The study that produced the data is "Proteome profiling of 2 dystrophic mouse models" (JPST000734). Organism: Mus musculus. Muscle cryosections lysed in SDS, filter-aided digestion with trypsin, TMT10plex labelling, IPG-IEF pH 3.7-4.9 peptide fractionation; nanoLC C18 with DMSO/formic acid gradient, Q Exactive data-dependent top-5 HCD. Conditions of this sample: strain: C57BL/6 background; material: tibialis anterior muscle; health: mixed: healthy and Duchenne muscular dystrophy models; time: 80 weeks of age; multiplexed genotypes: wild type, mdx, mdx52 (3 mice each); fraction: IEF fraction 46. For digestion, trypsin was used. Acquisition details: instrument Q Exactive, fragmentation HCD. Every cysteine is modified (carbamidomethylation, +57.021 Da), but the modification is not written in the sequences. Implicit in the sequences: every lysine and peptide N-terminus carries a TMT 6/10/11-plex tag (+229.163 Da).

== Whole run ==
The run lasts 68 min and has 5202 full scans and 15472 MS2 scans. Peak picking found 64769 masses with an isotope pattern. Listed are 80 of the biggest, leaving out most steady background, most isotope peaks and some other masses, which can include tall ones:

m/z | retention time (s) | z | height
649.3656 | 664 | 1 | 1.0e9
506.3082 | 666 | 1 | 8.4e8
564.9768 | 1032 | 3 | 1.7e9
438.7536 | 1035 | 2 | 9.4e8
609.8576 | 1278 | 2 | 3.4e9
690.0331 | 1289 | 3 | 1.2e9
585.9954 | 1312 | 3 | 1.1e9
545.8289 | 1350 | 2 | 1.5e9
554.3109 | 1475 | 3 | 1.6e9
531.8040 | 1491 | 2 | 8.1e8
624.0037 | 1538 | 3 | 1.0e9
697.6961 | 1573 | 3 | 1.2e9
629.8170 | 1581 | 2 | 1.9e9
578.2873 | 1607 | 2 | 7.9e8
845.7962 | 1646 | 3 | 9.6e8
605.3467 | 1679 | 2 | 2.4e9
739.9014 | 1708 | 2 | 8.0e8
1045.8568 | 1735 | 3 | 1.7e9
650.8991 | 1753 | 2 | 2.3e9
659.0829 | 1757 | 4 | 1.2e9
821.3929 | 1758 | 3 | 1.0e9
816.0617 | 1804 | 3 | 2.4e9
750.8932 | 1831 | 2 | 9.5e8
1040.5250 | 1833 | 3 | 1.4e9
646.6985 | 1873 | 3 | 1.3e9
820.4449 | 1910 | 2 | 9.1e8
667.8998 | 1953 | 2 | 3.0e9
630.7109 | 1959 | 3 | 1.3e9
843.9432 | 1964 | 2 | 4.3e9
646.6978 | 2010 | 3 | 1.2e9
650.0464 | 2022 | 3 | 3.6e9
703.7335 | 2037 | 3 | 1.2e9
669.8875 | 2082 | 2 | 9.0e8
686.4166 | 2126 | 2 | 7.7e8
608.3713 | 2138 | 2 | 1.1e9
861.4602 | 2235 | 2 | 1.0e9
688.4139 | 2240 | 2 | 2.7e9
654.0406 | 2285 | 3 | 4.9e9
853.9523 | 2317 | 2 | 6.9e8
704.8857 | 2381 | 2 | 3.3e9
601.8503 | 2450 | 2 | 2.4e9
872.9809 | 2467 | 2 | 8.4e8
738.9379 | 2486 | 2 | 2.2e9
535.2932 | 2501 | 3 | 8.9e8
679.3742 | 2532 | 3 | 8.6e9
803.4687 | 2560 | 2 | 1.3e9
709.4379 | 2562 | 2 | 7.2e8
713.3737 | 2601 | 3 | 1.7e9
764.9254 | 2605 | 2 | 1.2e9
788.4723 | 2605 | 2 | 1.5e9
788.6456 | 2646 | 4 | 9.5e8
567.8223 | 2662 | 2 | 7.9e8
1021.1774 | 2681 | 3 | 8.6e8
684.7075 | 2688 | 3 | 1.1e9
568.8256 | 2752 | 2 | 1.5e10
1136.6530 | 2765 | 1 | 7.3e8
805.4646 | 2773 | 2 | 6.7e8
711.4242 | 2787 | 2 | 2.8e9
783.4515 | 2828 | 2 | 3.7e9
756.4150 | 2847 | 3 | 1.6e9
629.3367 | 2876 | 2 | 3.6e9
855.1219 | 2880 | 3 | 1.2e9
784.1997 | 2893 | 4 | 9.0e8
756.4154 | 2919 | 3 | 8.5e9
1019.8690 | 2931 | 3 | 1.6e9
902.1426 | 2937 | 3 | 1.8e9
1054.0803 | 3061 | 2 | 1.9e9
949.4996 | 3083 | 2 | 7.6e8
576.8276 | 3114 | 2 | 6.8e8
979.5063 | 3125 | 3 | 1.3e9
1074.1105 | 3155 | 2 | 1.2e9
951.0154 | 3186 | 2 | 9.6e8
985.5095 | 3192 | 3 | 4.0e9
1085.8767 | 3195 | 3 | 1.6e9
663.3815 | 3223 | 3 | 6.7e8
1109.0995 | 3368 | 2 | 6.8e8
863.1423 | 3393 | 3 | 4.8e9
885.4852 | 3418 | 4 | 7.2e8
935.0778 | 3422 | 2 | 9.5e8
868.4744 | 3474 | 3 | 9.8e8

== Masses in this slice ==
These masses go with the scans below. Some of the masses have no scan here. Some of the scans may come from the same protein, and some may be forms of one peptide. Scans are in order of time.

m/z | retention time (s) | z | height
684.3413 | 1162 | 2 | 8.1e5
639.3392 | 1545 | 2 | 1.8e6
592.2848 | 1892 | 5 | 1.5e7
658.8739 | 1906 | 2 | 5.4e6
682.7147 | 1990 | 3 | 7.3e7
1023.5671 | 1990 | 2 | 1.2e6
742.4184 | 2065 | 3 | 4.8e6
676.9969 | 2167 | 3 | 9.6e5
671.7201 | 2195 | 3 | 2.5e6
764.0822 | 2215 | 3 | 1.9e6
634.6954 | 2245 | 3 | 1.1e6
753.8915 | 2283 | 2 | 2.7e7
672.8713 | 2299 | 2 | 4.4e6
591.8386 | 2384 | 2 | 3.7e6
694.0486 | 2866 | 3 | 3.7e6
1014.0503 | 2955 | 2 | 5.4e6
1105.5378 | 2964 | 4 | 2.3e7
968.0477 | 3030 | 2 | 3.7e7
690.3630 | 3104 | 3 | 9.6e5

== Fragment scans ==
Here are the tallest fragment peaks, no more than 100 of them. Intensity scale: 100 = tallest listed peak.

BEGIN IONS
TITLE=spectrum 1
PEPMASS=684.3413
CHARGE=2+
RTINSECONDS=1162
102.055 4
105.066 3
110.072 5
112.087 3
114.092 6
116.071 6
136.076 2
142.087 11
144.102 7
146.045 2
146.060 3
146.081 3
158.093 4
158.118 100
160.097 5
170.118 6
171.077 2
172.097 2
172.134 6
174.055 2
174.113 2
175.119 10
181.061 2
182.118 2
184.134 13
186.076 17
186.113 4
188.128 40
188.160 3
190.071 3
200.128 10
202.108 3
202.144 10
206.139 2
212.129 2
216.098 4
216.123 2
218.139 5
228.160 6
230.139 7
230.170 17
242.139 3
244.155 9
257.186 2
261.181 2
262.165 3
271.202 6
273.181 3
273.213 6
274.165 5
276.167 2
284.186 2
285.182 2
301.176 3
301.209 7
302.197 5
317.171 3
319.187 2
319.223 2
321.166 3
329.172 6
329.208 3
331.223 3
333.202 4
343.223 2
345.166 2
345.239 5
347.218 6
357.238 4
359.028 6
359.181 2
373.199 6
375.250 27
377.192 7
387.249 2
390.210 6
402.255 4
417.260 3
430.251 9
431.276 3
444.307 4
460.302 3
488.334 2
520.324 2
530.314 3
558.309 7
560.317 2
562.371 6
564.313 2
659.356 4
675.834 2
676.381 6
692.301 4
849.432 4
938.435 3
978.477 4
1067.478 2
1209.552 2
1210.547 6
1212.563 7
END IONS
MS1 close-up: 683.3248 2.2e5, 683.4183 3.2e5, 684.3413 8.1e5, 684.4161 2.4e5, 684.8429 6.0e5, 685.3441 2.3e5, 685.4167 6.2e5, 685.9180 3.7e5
Assigned peaks:
175.119: y1 +R
276.167: y2 +T
390.210: y3 +N
938.435: y7
1067.478: y8 +E
301.209: b1 +A
430.251: b2 +E
558.309: b3 +Q
659.356: b4 +T
849.432: b5 +W(kyn)
978.477: b6 +E
158.093: y1-NH3
692.301: y5-NH3
273.213: a1
402.255: a2
530.314: a3
675.834: precursor-NH3++
102.055: imm. E
112.087: imm. R-NH3
230.170: whole tag
Best candidate: AEQTW(kyn)ENTR
ID confidence: 40%
Close rivals: other, probability 60%
Source protein: Isoform 3 of Titin (Ttn, A2ASS6-3), if the peptide is right

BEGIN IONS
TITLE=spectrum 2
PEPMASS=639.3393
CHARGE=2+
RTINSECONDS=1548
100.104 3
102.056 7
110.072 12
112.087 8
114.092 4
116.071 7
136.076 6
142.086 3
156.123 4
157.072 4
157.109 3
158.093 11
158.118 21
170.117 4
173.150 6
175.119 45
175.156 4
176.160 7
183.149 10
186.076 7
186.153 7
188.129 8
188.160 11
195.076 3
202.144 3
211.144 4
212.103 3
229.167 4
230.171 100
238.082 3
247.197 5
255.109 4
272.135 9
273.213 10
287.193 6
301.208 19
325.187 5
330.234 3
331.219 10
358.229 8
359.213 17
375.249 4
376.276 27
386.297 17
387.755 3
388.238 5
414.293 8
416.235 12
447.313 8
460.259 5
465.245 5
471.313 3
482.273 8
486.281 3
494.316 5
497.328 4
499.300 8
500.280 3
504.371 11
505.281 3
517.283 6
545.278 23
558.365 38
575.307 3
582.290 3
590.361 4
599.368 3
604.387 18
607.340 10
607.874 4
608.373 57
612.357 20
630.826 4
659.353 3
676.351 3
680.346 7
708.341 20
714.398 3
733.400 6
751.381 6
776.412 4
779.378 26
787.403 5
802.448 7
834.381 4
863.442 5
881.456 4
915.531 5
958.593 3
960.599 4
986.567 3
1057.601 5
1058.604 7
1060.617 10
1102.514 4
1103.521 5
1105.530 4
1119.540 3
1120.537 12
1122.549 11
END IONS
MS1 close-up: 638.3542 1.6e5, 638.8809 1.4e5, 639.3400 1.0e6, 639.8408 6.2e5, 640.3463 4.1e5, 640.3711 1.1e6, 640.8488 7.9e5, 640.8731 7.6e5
Assigned peaks:
175.119: y1 +R
499.300: y4 +PIN
733.400: y6 +YA
287.193: b1 +G
416.235: b2 +E
545.278: b3 +E
708.341: b4 +Y
779.378: b5 +A
157.109: y1-H2O
158.093: y1-NH3
272.135: y2-NH3
482.273: y4-NH3
388.238: a2
517.283: a3
680.346: a4
751.381: a5
630.826: precursor-NH3++
325.187: int. PIN
102.056: imm. E
112.087: imm. R-NH3
136.076: imm. Y
230.171: whole tag
Best candidate: GEEYAPINR
ID confidence: 95%
Source protein: Alpha-L-iduronidase (Idua, P48441)

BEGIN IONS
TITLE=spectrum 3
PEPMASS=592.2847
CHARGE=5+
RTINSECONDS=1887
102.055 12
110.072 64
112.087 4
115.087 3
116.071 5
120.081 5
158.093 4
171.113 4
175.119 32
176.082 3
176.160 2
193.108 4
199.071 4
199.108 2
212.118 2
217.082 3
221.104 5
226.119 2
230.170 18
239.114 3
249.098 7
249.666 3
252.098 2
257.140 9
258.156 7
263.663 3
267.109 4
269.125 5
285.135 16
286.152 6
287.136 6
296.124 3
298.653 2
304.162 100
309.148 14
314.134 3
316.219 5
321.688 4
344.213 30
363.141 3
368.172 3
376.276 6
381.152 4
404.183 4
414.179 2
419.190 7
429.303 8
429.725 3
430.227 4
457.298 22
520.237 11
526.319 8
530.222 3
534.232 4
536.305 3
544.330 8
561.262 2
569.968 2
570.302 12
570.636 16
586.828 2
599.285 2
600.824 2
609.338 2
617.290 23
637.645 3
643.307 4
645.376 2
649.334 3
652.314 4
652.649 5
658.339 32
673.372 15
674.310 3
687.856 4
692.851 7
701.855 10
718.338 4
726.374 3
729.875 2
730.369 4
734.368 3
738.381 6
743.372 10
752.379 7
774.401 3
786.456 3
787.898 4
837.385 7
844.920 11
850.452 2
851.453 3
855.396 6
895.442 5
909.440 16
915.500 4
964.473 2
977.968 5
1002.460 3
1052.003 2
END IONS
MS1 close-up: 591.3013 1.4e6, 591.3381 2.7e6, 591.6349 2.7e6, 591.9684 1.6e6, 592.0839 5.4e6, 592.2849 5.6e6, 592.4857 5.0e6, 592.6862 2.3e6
Assigned peaks:
175.119: y1 +R
304.162: y2 +E
419.190: y3 +D
520.237: y4 +T
617.290: y5 +P
309.148: y5++
718.338: y6 +T
855.396: y7 +H
1002.460: y8 +F
344.213: b1 +N
457.298: b2 +L
544.330: b3 +S
673.372: b4 +E
786.456: b5 +L
915.500: b6 +E
536.305: b7++ +R
600.824: b8++ +E
658.339: b9++ +D
701.855: b10++ +S
752.379: b11++ +T
787.898: b12++ +A
844.920: b13++ +N
909.440: b14++ +E
977.968: b15++ +H
652.314: b15+++
158.093: y1-NH3
286.152: y2-H2O
287.136: y2-NH3
599.285: y5-H2O
837.385: y7-H2O
561.262: y9-H2O++
526.319: b3-H2O
649.334: b9-H2O++
692.851: b10-H2O++
743.372: b11-H2O++
316.219: a1
429.303: a2
645.376: a4
171.113: int. TP-CO
199.071: int. SE-H2O
199.108: int. TP
217.082: int. SE
221.104: int. HT-H2O
239.114: int. HT
249.098: int. EH-H2O
257.140: int. HF-CO
267.109: int. EH
285.135: int. HF
296.124: int. PTD-H2O
314.134: int. PTD
363.141: int. NEH-H2O
381.152: int. NEH
414.179: int. EHF
530.222: int. ERED
102.055: imm. E
110.072: imm. H
112.087: imm. R-NH3
120.081: imm. F
230.170: whole tag
652.649: b15+++ M+1
Best candidate: NLSELEREDSTANEHFHTPTDER isolated at M+1
ID confidence: 99%
Source protein: Isoform 3 of Titin (Ttn, A2ASS6-3) (or a close relative)

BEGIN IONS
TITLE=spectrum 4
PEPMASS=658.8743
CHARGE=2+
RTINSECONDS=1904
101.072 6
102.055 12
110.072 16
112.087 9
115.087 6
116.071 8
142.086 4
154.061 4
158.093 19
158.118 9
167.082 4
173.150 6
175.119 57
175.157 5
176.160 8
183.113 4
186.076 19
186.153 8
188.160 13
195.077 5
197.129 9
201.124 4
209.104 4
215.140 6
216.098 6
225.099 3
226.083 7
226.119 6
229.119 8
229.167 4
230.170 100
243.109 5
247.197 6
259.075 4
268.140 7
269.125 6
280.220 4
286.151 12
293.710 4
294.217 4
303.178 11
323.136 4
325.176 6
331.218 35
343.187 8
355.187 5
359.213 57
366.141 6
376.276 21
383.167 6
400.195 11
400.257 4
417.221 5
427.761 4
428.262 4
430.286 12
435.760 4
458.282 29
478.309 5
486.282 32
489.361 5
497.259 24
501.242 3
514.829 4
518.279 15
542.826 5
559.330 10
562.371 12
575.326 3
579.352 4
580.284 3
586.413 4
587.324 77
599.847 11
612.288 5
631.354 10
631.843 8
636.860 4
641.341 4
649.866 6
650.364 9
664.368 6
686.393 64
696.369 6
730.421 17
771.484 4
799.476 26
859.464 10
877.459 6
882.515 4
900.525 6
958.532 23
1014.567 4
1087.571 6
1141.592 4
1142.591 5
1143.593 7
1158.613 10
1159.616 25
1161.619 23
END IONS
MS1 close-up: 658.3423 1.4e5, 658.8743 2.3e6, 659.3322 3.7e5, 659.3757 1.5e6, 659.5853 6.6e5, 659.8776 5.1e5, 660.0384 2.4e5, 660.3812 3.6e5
Assigned peaks:
175.119: y1 +R
303.178: y2 +Q
417.221: y3 +N
631.354: y5 +LT
730.421: y6 +V
859.464: y7 +E
958.532: y8 +V
359.213: b1 +Q(deam)
458.282: b2 +V
587.324: b3 +E
686.393: b4 +V
799.476: b5 +L
900.525: b6 +T
1014.567: b7 +N
158.093: y1-NH3
286.151: y2-NH3
400.195: y3-NH3
501.242: y4-NH3
882.515: b6-H2O
331.218: a1
430.286: a2
559.330: a3
771.484: a5
649.866: precursor-H2O++
650.364: precursor-NH3++
197.129: int. LT-H2O
201.124: int. VE-CO
215.140: int. LT
216.098: int. TN
229.119: int. VE
243.109: int. NQ
101.072: imm. Q
102.055: imm. E
112.087: imm. R-NH3
230.170: whole tag
Best candidate: Q(deam)VEVLTNQR
ID confidence: 99%
Source protein: Desmin (Des, P31001)

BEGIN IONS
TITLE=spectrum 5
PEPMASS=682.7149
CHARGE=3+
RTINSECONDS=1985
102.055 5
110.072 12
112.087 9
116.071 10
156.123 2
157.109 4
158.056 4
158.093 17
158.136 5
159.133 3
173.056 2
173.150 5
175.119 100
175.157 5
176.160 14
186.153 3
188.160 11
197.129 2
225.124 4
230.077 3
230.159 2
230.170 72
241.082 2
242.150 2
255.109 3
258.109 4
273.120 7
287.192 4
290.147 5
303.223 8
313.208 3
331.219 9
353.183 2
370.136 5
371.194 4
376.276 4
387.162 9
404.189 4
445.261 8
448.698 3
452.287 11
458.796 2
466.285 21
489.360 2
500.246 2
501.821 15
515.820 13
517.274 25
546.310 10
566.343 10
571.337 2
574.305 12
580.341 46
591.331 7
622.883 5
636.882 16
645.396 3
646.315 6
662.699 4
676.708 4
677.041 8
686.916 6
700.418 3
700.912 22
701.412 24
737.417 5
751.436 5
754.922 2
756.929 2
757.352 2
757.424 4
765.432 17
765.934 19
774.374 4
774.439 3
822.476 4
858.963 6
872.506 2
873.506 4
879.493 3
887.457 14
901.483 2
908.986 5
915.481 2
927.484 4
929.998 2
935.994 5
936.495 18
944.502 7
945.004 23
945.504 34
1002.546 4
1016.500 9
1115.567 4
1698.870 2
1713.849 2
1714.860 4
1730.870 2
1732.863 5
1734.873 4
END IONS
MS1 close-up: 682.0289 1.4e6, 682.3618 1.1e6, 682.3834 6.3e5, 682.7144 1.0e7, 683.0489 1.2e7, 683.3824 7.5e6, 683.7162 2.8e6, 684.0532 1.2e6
Assigned peaks:
175.119: y1 +R
290.147: y2 +D
404.189: y3 +N
517.274: y4 +L
646.315: y5 +E
774.374: y6 +Q
887.457: y7 +L
1016.500: y8 +E
1115.567: y9 +V
331.219: b1 +T
445.261: b2 +N
574.305: b3 +E
466.285: b4++ +K
515.820: b5++ +V
580.341: b6++ +E
636.882: b7++ +L
700.912: b8++ +Q
765.432: b9++ +E
157.109: y1-H2O
158.093: y1-NH3
273.120: y2-NH3
387.162: y3-NH3
500.246: y4-NH3
757.352: y6-NH3
571.337: b6-H2O++
303.223: a1
546.310: a3
676.708: precursor-H2O+++
677.041: precursor-NH3+++
230.077: int. ND
242.150: int. LQ
258.109: int. QE
353.183: int. ELQ-H2O
371.194: int. ELQ
700.418: int. NEKV
102.055: imm. E
112.087: imm. R-NH3
230.170: whole tag
701.412: b8++ M+1
765.934: b9++ M+1
Best candidate: TNEKVELQELNDR
ID confidence: 99%
Source protein: Desmin (Des, P31001) (or a close relative)

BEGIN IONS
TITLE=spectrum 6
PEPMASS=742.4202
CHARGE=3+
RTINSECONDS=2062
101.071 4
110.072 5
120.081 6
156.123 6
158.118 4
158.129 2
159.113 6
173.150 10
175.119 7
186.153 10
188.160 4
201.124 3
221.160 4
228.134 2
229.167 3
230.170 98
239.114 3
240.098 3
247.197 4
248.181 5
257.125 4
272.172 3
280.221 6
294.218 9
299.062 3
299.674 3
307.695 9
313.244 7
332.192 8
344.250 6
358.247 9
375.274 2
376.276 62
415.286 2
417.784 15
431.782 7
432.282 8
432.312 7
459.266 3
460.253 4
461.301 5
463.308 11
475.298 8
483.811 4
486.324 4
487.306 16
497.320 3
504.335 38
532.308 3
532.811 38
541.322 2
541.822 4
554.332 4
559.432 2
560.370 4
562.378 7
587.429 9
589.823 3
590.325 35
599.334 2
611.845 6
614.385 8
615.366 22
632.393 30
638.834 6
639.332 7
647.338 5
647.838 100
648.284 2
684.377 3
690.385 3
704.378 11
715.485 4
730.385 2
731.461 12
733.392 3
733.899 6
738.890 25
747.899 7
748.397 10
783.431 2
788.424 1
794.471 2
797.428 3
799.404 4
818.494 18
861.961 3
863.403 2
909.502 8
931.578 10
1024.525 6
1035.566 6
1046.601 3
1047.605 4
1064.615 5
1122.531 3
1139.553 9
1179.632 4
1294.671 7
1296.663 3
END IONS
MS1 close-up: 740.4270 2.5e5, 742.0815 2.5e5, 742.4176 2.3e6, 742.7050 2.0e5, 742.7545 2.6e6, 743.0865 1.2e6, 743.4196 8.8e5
Assigned peaks:
376.276: y1 +K
504.335: y2 +Q
632.393: y3 +Q
731.461: y4 +V
818.494: y5 +S
931.578: y6 +L
1046.601: y7 +D
638.834: y9++ +DD
587.429: b1 +K
294.218: b1++
715.485: b2 +Q
358.247: b2++
431.782: b3++ +F
475.298: b4++ +S
1064.615: b5 +D
532.811: b5++
1179.632: b6 +D
590.325: b6++
1294.671: b7 +D
647.838: b7++
704.378: b8++ +L
747.899: b9++ +S
797.428: b10++ +V
486.324: y2-H2O
487.306: y2-NH3
614.385: y3-H2O
615.366: y3-NH3
738.890: b9-H2O++
788.424: b10-H2O++
559.432: a1
201.124: int. LS
228.134: int. VQ
257.125: int. QQ
101.071: imm. Q
120.081: imm. F
230.170: whole tag
639.332: y9++ M+1
748.397: b9++ M+1
1047.605: y7 M+1
Best candidate: KQFSDDDLSVQQK
ID confidence: 99%
Source protein: Svs2 protein (Semg1, Q3B802)

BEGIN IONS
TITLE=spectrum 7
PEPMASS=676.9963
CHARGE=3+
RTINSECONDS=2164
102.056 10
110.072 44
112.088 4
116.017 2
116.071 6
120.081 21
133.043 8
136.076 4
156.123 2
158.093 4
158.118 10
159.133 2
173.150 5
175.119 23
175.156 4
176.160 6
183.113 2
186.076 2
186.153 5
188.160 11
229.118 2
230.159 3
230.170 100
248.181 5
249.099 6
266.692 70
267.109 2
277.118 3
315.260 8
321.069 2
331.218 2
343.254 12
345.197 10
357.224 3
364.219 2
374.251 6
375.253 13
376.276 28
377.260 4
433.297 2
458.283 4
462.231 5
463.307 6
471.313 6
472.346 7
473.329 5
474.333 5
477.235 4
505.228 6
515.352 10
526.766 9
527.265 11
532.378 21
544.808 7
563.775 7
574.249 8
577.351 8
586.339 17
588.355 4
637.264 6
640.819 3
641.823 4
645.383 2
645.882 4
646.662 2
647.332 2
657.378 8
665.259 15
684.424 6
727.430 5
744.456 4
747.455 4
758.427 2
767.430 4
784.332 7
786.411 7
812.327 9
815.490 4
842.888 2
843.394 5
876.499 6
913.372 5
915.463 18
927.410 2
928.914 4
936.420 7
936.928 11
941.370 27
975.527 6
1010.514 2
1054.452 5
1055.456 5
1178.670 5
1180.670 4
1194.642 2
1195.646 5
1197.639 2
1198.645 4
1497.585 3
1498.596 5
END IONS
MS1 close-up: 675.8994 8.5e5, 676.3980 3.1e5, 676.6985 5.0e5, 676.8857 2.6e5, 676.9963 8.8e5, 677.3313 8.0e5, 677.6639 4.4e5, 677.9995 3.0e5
Assigned peaks:
175.119: y1 +R
532.378: y2 +K
266.692: y2++
744.456: y4 +PD
815.490: y5 +A
975.527: y6 +C
544.808: y7++ +I
842.888: y11++
345.197: b1 +D
505.228: b2 +C
665.259: b3 +C
812.327: b4 +F
941.370: b5 +E
1054.452: b6 +I
158.093: y1-NH3
515.352: y2-NH3
727.430: y4-NH3
364.219: y4-NH3++
477.235: a2
637.264: a3
784.332: a4
913.372: a5
102.056: imm. E
112.088: imm. R-NH3
120.081: imm. F
133.043: imm. C(cam)
230.170: whole tag
1055.456: b6 M+1
Best candidate: DCCFEICAPDKR
ID confidence: 99%
Source protein: Src kinase-associated phosphoprotein 2 (Skap2, Q3UND0)

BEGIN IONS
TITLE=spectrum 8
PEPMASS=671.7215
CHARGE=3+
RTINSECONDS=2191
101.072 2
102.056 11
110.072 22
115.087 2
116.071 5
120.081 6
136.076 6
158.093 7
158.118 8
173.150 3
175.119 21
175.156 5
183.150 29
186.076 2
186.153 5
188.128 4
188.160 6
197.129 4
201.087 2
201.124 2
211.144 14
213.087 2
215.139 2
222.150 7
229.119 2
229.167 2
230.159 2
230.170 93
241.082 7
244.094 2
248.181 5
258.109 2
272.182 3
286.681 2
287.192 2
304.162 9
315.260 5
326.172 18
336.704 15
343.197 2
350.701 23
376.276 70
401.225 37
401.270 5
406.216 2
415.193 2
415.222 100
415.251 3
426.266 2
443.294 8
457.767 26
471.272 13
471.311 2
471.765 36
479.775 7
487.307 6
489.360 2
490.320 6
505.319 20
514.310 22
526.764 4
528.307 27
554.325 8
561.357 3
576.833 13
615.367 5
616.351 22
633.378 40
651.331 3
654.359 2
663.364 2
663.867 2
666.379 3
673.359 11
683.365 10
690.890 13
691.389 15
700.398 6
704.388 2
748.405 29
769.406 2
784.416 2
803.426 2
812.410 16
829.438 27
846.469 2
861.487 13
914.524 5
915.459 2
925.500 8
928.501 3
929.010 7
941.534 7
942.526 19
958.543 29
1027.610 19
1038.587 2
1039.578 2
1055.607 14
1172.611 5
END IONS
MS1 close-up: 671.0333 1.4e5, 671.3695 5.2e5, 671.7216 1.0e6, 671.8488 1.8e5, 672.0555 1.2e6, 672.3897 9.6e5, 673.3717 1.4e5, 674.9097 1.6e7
Assigned peaks:
376.276: y1 +K
505.319: y2 +E
633.378: y3 +Q
748.405: y4 +D
861.487: y5 +L
958.543: y6 +P
479.775: y6++
287.192: b1 +G
443.294: b2 +R
222.150: b2++
700.398: b4 +QE
350.701: b4++
829.438: b5 +E
415.222: b5++
942.526: b6 +I
471.765: b6++
1055.607: b7 +L
528.307: b7++
576.833: b8++ +P
690.890: b10++ +LD
487.307: y2-H2O
615.367: y3-H2O
616.351: y3-NH3
426.266: b2-NH3
554.325: b3-NH3
683.365: b4-NH3
812.410: b5-NH3
406.216: b5-H2O++
925.500: b6-NH3
1038.587: b7-NH3
914.524: a6
1027.610: a7
183.150: int. LP-CO
201.124: int. LD-CO
211.144: int. LP
229.119: int. LD
244.094: int. DQ
258.109: int. QE
326.172: int. PLD
101.072: imm. Q
102.056: imm. E
230.170: whole tag
691.389: b10++ M+1
Best candidate: GRQEEILPLDQEK
ID confidence: 99%
Source protein: Isoform 3 of Titin (Ttn, A2ASS6-3)

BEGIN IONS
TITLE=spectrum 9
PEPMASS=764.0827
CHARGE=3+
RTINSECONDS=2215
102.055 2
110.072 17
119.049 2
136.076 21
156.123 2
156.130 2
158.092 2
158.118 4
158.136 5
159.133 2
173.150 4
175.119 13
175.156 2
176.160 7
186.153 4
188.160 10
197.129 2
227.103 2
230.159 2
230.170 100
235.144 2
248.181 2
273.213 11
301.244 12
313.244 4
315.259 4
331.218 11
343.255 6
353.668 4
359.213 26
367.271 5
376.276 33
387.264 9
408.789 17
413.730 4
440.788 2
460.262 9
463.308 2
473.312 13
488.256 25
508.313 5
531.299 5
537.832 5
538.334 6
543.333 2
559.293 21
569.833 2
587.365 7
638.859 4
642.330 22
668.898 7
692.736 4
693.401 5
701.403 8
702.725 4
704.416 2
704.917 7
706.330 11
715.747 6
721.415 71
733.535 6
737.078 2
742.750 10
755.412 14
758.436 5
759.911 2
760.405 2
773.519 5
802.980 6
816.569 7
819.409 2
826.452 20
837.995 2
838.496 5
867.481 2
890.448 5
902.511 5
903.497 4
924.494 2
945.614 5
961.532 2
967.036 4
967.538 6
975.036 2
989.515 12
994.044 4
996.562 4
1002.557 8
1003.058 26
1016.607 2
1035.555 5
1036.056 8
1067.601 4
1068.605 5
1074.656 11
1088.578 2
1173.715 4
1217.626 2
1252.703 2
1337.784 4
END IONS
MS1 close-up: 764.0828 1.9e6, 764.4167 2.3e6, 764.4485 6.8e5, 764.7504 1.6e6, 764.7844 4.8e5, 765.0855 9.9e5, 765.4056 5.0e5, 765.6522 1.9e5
Assigned peaks:
376.276: y1 +K
733.535: y2 +K
367.271: y2++
440.788: y3++ +M(ox)
569.833: y5++ +EE
359.213: b1 +E
488.256: b2 +E
559.293: b3 +A
706.330: b4 +M(ox)
819.409: b5 +I
890.448: b6 +A
816.569: y3-CH4SO
408.789: y3-CH4SO++
945.614: y4-CH4SO
1074.656: y5-CH4SO
537.832: y5-CH4SO++
642.330: b4-CH4SO
755.412: b5-CH4SO
826.452: b6-CH4SO
989.515: b7-CH4SO
1088.578: b8-CH4SO
1217.626: b9-CH4SO
331.218: a1
460.262: a2
531.299: a3
742.750: precursor-CH4SO+++
102.055: imm. E
136.076: imm. Y
230.170: whole tag
538.334: y5-CH4SO++ M+1
Best candidate: EEAM(ox)IAYVEEM(ox)KK
ID confidence: 99%
Source protein: Acyl-CoA-binding domain-containing protein 5 (Acbd5, Q5XG73)

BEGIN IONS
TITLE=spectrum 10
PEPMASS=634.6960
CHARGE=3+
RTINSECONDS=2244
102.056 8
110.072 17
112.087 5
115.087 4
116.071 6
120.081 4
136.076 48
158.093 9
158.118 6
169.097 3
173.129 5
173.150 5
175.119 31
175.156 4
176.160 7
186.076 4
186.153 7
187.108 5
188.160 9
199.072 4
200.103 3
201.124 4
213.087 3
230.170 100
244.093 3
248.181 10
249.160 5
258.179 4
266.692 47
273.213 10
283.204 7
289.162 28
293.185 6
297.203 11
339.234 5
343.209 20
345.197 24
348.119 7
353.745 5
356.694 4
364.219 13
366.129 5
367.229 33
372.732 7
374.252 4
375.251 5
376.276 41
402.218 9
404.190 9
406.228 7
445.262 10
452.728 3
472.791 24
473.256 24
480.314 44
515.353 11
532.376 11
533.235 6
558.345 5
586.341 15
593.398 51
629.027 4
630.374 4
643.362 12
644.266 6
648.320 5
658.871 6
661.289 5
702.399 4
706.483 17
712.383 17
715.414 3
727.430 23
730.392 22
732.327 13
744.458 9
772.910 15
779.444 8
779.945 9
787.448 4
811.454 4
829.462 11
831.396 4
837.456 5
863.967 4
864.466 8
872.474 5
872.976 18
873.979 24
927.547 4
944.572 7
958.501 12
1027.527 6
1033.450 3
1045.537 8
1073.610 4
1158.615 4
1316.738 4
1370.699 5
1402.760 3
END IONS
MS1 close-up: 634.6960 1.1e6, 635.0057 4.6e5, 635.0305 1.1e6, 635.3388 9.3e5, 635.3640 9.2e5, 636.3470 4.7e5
Assigned peaks:
376.276: y1 +K
532.376: y2 +R
266.692: y2++
744.458: y4 +PD
372.732: y4++
944.572: y6 +SL
472.791: y6++
1073.610: y7 +E
1316.738: y10 +GSV
658.871: y10++
715.414: y11++ +L
779.444: y13++ +GA
345.197: b1 +N(deam)
402.218: b2 +G
473.256: b3 +A
586.341: b4 +L
643.362: b5 +G
730.392: b6 +S
829.462: b7 +V
958.501: b8 +E
1045.537: b9 +S
1158.615: b10 +L
1370.699: b12 +PD
515.353: y2-NH3
258.179: y2-NH3++
727.430: y4-NH3
364.219: y4-NH3++
927.547: y6-NH3
712.383: b6-H2O
811.454: b7-H2O
1027.527: b9-H2O
445.262: a3
558.345: a4
702.399: a6
102.056: imm. E
112.087: imm. R-NH3
230.170: whole tag
779.945: y13++ M+1
Best candidate: N(deam)GALGSVESLPDRK
ID confidence: 99%
Source protein: Selenocysteine lyase (Scly, Q9JLI6)

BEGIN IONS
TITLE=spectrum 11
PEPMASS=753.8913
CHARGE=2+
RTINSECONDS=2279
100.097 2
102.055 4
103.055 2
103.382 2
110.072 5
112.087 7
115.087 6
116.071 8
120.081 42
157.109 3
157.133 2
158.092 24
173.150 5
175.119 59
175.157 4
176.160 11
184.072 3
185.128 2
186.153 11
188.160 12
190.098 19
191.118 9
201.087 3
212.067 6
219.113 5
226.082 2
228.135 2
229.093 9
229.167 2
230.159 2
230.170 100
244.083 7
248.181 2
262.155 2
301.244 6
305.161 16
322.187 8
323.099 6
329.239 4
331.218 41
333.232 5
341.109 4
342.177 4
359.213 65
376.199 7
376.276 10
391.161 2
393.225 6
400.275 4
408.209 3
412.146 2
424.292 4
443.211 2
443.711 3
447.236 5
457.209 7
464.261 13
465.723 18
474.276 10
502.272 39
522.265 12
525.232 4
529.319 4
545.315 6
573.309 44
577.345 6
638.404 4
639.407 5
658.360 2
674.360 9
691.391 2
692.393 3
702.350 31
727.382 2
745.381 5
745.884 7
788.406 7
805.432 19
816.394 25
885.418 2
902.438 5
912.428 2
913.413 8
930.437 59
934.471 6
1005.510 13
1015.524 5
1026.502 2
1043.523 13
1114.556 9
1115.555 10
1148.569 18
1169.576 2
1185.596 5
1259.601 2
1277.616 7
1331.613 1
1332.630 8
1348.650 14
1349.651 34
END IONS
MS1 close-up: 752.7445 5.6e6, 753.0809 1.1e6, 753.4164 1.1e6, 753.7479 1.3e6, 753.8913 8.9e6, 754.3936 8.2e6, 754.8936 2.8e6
Assigned peaks:
175.119: y1 +R
322.187: y2 +F
393.225: y3 +A
464.261: y4 +A
577.345: y5 +L
691.391: y6 +N
805.432: y7 +N
934.471: y8 +E
1005.510: y9 +A
1148.569: y10 +E(me)
359.213: b1 +E
502.272: b2 +E(me)
573.309: b3 +A
702.350: b4 +E
816.394: b5 +N
930.437: b6 +N
1043.523: b7 +L
1114.556: b8 +A
1185.596: b9 +A
157.109: y1-H2O
158.092: y1-NH3
305.161: y2-NH3
376.199: y3-NH3
447.236: y4-NH3
674.360: y6-NH3
788.406: y7-NH3
912.428: b6-H2O
913.413: b6-NH3
1026.502: b7-NH3
331.218: a1
474.276: a2
545.315: a3
902.438: a6
1015.524: a7
745.381: precursor-NH3++
157.133: int. LA-CO
185.128: int. LA
191.118: int. AF-CO
201.087: int. AE
219.113: int. AF
228.135: int. NL
229.093: int. NN
342.177: int. NNL
102.055: imm. E
112.087: imm. R-NH3
120.081: imm. F
230.170: whole tag
745.884: precursor-NH3++ M+1
1115.555: b8 M+1
Best candidate: EE(me)AENNLAAFR
ID confidence: 90%
Source protein: Desmin (Des, P31001)

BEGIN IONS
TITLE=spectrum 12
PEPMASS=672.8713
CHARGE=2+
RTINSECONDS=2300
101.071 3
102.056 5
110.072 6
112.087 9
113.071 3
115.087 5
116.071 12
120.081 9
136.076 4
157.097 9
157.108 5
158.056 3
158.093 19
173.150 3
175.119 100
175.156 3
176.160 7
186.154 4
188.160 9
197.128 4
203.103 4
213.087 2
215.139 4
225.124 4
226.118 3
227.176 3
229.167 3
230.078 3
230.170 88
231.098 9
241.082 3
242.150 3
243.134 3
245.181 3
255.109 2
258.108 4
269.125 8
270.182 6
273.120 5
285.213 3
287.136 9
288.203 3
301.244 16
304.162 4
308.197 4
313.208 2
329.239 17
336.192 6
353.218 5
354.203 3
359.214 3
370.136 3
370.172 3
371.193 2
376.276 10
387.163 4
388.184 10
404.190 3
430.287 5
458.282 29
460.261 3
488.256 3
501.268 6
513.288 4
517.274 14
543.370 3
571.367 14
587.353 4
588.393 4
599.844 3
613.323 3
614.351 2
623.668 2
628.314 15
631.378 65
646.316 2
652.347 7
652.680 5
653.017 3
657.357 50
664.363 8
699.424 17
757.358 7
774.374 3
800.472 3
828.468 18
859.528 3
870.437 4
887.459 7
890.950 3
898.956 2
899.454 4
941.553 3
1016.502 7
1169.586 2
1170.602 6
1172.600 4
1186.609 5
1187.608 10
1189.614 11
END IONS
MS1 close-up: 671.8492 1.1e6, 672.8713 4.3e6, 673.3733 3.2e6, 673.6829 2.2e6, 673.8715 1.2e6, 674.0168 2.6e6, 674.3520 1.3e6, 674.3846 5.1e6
Against scan 5, the neutral mass is about 701.39 Da lighter. Recurring here: that scan's y1, y3, y4, y5, y6, y7 and y8.
Assigned peaks:
175.119: y1 +R
404.190: y3 +ND
517.274: y4 +L
646.316: y5 +E
774.374: y6 +Q
887.459: y7 +L
1016.502: y8 +E
329.239: b1 +V
458.282: b2 +E
571.367: b3 +L
699.424: b4 +Q
828.468: b5 +E
941.553: b6 +L
157.108: y1-H2O
158.093: y1-NH3
273.120: y2-NH3
387.163: y3-NH3
870.437: y7-NH3
301.244: a1
430.287: a2
543.370: a3
800.472: a5
664.363: precursor-NH3++
371.193: int. ELQ
101.071: imm. Q
102.056: imm. E
112.087: imm. R-NH3
230.170: whole tag
Best candidate: VELQELNDR
ID confidence: 99%
Source protein: Desmin (Des, P31001) (or a close relative)

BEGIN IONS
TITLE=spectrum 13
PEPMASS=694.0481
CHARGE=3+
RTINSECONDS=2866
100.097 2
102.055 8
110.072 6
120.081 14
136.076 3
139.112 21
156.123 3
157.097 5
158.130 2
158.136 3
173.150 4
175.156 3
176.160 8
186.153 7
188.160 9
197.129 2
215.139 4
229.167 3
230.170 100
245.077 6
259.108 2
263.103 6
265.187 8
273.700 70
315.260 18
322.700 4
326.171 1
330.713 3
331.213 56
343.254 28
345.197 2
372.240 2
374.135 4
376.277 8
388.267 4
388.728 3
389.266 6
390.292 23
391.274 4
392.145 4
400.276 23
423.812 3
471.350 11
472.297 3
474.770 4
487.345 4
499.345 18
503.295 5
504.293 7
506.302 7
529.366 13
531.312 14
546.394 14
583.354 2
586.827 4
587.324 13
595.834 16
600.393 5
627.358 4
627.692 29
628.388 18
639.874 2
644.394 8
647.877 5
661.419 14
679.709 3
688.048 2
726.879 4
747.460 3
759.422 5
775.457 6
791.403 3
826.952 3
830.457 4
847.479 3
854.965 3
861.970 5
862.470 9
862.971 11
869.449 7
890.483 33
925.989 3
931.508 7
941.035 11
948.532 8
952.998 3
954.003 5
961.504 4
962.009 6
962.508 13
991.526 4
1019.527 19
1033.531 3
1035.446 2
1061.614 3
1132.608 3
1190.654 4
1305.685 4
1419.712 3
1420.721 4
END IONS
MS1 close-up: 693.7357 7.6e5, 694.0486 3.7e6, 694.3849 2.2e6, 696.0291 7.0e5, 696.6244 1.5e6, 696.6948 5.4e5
Assigned peaks:
376.277: y1 +K
546.394: y2 +R(me)
273.700: y2++
661.419: y3 +D
331.213: y3++
388.728: y4++ +D
847.479: y5 +A
948.532: y6 +T
474.770: y6++
1061.614: y7 +I
531.312: y7++
1190.654: y8 +E
595.834: y8++
1305.685: y9 +D
726.879: y10++ +F
791.403: y11++ +E
869.449: y13++ +GV
343.254: b1 +L
400.276: b2 +G
499.345: b3 +V
628.388: b4 +E
775.457: b5 +F
890.483: b6 +D
1019.527: b7 +E
1132.608: b8 +I
1419.712: b11 +TAD
529.366: y2-NH3
265.187: y2-NH3++
644.394: y3-NH3
322.700: y3-NH3++
759.422: y4-NH3
830.457: y5-NH3
931.508: y6-NH3
586.827: y8-H2O++
587.324: y8-NH3++
315.260: a1
471.350: a3
600.393: a4
747.460: a5
991.526: a7
688.048: precursor-H2O+++
157.097: int. GV
197.129: int. IT-H2O
215.139: int. IT
245.077: int. DE
263.103: int. FD
374.135: int. EFD-H2O
392.145: int. EFD
102.055: imm. E
120.081: imm. F
230.170: whole tag
1420.721: b11 M+1
Best candidate: LGVEFDEITADDR(me)K
ID confidence: 90%
Source protein: Fatty acid-binding protein, adipocyte (Fabp4, P04117)

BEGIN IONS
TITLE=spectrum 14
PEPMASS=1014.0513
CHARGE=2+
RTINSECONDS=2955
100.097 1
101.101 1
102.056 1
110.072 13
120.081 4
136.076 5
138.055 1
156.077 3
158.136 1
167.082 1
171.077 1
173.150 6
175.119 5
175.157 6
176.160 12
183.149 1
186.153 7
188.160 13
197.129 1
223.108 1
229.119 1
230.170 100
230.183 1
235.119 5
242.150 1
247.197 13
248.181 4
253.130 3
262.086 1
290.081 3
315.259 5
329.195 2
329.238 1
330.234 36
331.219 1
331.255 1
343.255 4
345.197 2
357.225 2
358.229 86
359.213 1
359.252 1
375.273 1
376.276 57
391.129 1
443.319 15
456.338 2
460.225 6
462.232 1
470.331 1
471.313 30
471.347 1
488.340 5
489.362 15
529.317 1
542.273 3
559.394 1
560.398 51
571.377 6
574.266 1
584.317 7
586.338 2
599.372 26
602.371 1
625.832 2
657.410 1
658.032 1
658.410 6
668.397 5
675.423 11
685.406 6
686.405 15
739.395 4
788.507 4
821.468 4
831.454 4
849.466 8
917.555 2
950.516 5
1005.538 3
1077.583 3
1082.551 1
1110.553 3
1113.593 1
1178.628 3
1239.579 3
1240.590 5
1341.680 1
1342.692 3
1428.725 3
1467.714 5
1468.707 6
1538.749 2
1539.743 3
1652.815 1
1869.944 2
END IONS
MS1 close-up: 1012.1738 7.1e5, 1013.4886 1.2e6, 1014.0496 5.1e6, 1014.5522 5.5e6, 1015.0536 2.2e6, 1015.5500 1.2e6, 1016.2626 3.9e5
Assigned peaks:
376.276: y1 +K
489.362: y2 +L
560.398: y3 +A
675.423: y4 +D
788.507: y5 +I
917.555: y6 +E
1077.583: y7 +C
1178.628: y8 +T
1341.680: y9 +Y
1428.725: y10 +S
358.229: b1 +Q
471.313: b2 +I
599.372: b3 +Q
686.405: b4 +S
849.466: b5 +Y
950.516: b6 +T
1110.553: b7 +C
1239.579: b8 +E
1467.714: b10 +ID
1538.749: b11 +A
359.252: y1-NH3
471.347: y2-H2O
657.410: y4-H2O
1539.743: y11-NH3
668.397: b4-H2O
831.454: b5-H2O
330.234: a1
443.319: a2
571.377: a3
658.410: a4
821.468: a5
1082.551: a7
1005.538: precursor-NH3++
229.119: int. ID
242.150: int. IQ
262.086: int. TC
290.081: int. CE
391.129: int. TCE
102.056: imm. E
136.076: imm. Y
230.170: whole tag
1468.707: b10 M+1
Best candidate: QIQSYTCEIDALK
ID confidence: 99%
Source protein: Desmin (Des, P31001)

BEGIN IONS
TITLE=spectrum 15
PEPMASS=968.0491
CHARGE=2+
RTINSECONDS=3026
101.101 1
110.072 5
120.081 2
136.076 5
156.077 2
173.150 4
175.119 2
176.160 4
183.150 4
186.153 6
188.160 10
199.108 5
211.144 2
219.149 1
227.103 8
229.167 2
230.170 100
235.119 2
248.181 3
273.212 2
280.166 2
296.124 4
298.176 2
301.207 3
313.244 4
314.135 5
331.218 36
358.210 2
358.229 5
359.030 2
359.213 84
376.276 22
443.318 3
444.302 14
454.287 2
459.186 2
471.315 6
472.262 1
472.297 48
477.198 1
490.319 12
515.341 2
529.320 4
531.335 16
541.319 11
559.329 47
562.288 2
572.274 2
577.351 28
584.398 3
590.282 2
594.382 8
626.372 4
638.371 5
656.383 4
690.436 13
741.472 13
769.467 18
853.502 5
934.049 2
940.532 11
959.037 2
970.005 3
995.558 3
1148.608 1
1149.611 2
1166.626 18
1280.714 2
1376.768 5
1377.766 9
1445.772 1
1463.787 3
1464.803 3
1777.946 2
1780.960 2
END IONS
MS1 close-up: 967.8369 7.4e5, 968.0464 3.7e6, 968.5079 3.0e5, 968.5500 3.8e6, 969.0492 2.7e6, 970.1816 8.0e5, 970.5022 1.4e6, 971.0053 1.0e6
Assigned peaks:
376.276: y1 +K
490.319: y2 +N
577.351: y3 +S
690.436: y4 +L
853.502: y5 +Y
940.532: y6 +S
1166.626: y8 +PE
1376.768: y10 +PL
1463.787: y11 +S
359.213: b1 +E
472.297: b2 +L
559.329: b3 +S
656.383: b4 +P
769.467: b5 +L
995.558: b7 +PE
1445.772: b11
1148.608: y8-H2O
454.287: b2-H2O
541.319: b3-H2O
638.371: b4-H2O
331.218: a1
444.302: a2
531.335: a3
741.472: a5
959.037: precursor-H2O++
183.150: int. PL-CO
199.108: int. PE-CO
211.144: int. PL
227.103: int. PE
280.166: int. LSP-H2O
296.124: int. PES-H2O
298.176: int. LSP
314.135: int. PES
477.198: int. PESY
590.282: int. PESYL
136.076: imm. Y
230.170: whole tag
1464.803: y11 M+1
Best candidate: ELSPLPESYLSNK
ID confidence: 99%
Source protein: Acyl-coenzyme A diphosphatase FITM2 (Fitm2, P59266)

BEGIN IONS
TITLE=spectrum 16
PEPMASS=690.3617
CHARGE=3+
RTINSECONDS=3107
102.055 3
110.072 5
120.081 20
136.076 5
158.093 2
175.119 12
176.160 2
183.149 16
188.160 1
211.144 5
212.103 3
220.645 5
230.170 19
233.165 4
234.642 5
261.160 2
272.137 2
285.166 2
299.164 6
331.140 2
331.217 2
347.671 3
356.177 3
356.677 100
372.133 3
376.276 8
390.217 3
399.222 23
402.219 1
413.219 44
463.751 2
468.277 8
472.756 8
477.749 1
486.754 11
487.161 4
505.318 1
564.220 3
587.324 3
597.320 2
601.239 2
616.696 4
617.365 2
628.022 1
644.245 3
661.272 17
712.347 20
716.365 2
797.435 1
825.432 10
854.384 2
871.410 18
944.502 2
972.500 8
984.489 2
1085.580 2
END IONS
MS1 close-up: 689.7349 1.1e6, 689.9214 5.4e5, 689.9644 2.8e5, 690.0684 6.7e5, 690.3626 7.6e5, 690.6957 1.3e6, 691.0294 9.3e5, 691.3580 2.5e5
Assigned peaks:
175.119: y1 +R
564.220: y4 +NCD
661.272: y5 +P
331.140: y5++
871.410: y7 +PI
984.489: y8 +I
331.217: b1 +T
468.277: b2 +H
234.642: b2++
597.320: b3 +E
299.164: b3++
712.347: b4 +D
356.677: b4++
825.432: b5 +L
413.219: b5++
972.500: b6 +F
486.754: b6++
1085.580: b7 +I
158.093: y1-NH3
272.137: y2-H2O
644.245: y5-NH3
854.384: y7-NH3
347.671: b4-H2O++
477.749: b6-H2O++
797.435: a5
944.502: a6
183.149: int. IP-CO
211.144: int. IP
212.103: int. PN
233.165: int. LF-CO
261.160: int. LF
372.133: int. PNC
487.161: int. PNCD
102.055: imm. E
110.072: imm. H
120.081: imm. F
230.170: whole tag
Best candidate: THEDLFIIPIPNCDR
ID confidence: 99%
Source protein: Insulin-like growth factor-binding protein 4 (Igfbp4, P47879)

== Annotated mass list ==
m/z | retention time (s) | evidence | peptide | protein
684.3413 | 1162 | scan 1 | AEQTW(kyn)ENTR (only a guess) | Ttn, if the peptide is right
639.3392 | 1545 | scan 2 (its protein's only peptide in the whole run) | GEEYAPINR | Idua (rests on one peptide)
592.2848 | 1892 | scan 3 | NLSELEREDSTANEHFHTPTDER isolated at M+1 | Ttn (or a close relative)
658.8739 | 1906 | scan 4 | Q(deam)VEVLTNQR | Des
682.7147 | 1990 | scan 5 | TNEKVELQELNDR | Des (or a close relative)
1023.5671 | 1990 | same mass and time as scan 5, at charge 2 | TNEKVELQELNDR | Des (or a close relative)
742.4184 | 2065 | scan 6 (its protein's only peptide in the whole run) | KQFSDDDLSVQQK | Semg1 (rests on one peptide)
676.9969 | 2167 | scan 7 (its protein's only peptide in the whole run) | DCCFEICAPDKR | Skap2 (rests on one peptide)
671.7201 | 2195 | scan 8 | GRQEEILPLDQEK | Ttn
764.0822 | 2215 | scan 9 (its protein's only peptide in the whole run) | EEAM(ox)IAYVEEM(ox)KK | Acbd5 (rests on one peptide)
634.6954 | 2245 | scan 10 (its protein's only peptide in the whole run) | N(deam)GALGSVESLPDRK | Scly (rests on one peptide)
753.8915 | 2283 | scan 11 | EE(me)AENNLAAFR | Des
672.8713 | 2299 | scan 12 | VELQELNDR | Des (or a close relative)
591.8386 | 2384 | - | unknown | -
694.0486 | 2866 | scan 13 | LGVEFDEITADDR(me)K | Fabp4
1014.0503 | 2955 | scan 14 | QIQSYTCEIDALK | Des
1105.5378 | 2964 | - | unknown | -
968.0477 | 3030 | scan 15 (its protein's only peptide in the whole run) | ELSPLPESYLSNK | Fitm2 (rests on one peptide)
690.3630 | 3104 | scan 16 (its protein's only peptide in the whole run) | THEDLFIIPIPNCDR | Igfbp4 (rests on one peptide)

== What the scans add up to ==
- Scans 3 and 8: 2 peptides of Isoform 3 of Titin (Ttn, A2ASS6-3). These scans cover residues 4499-4511 and 5037-5059 of its 5508 residues. 1 of the peptides could also come from a close relative. Scan 1 may belong here too.
- Scans 4, 5, 11, 12 and 14: 5 peptides of Desmin (Des, P31001). These scans cover residues 105-117, 164-172, 201-211 and 326-338 of its 469 residues. 2 of the peptides could also come from a close relative.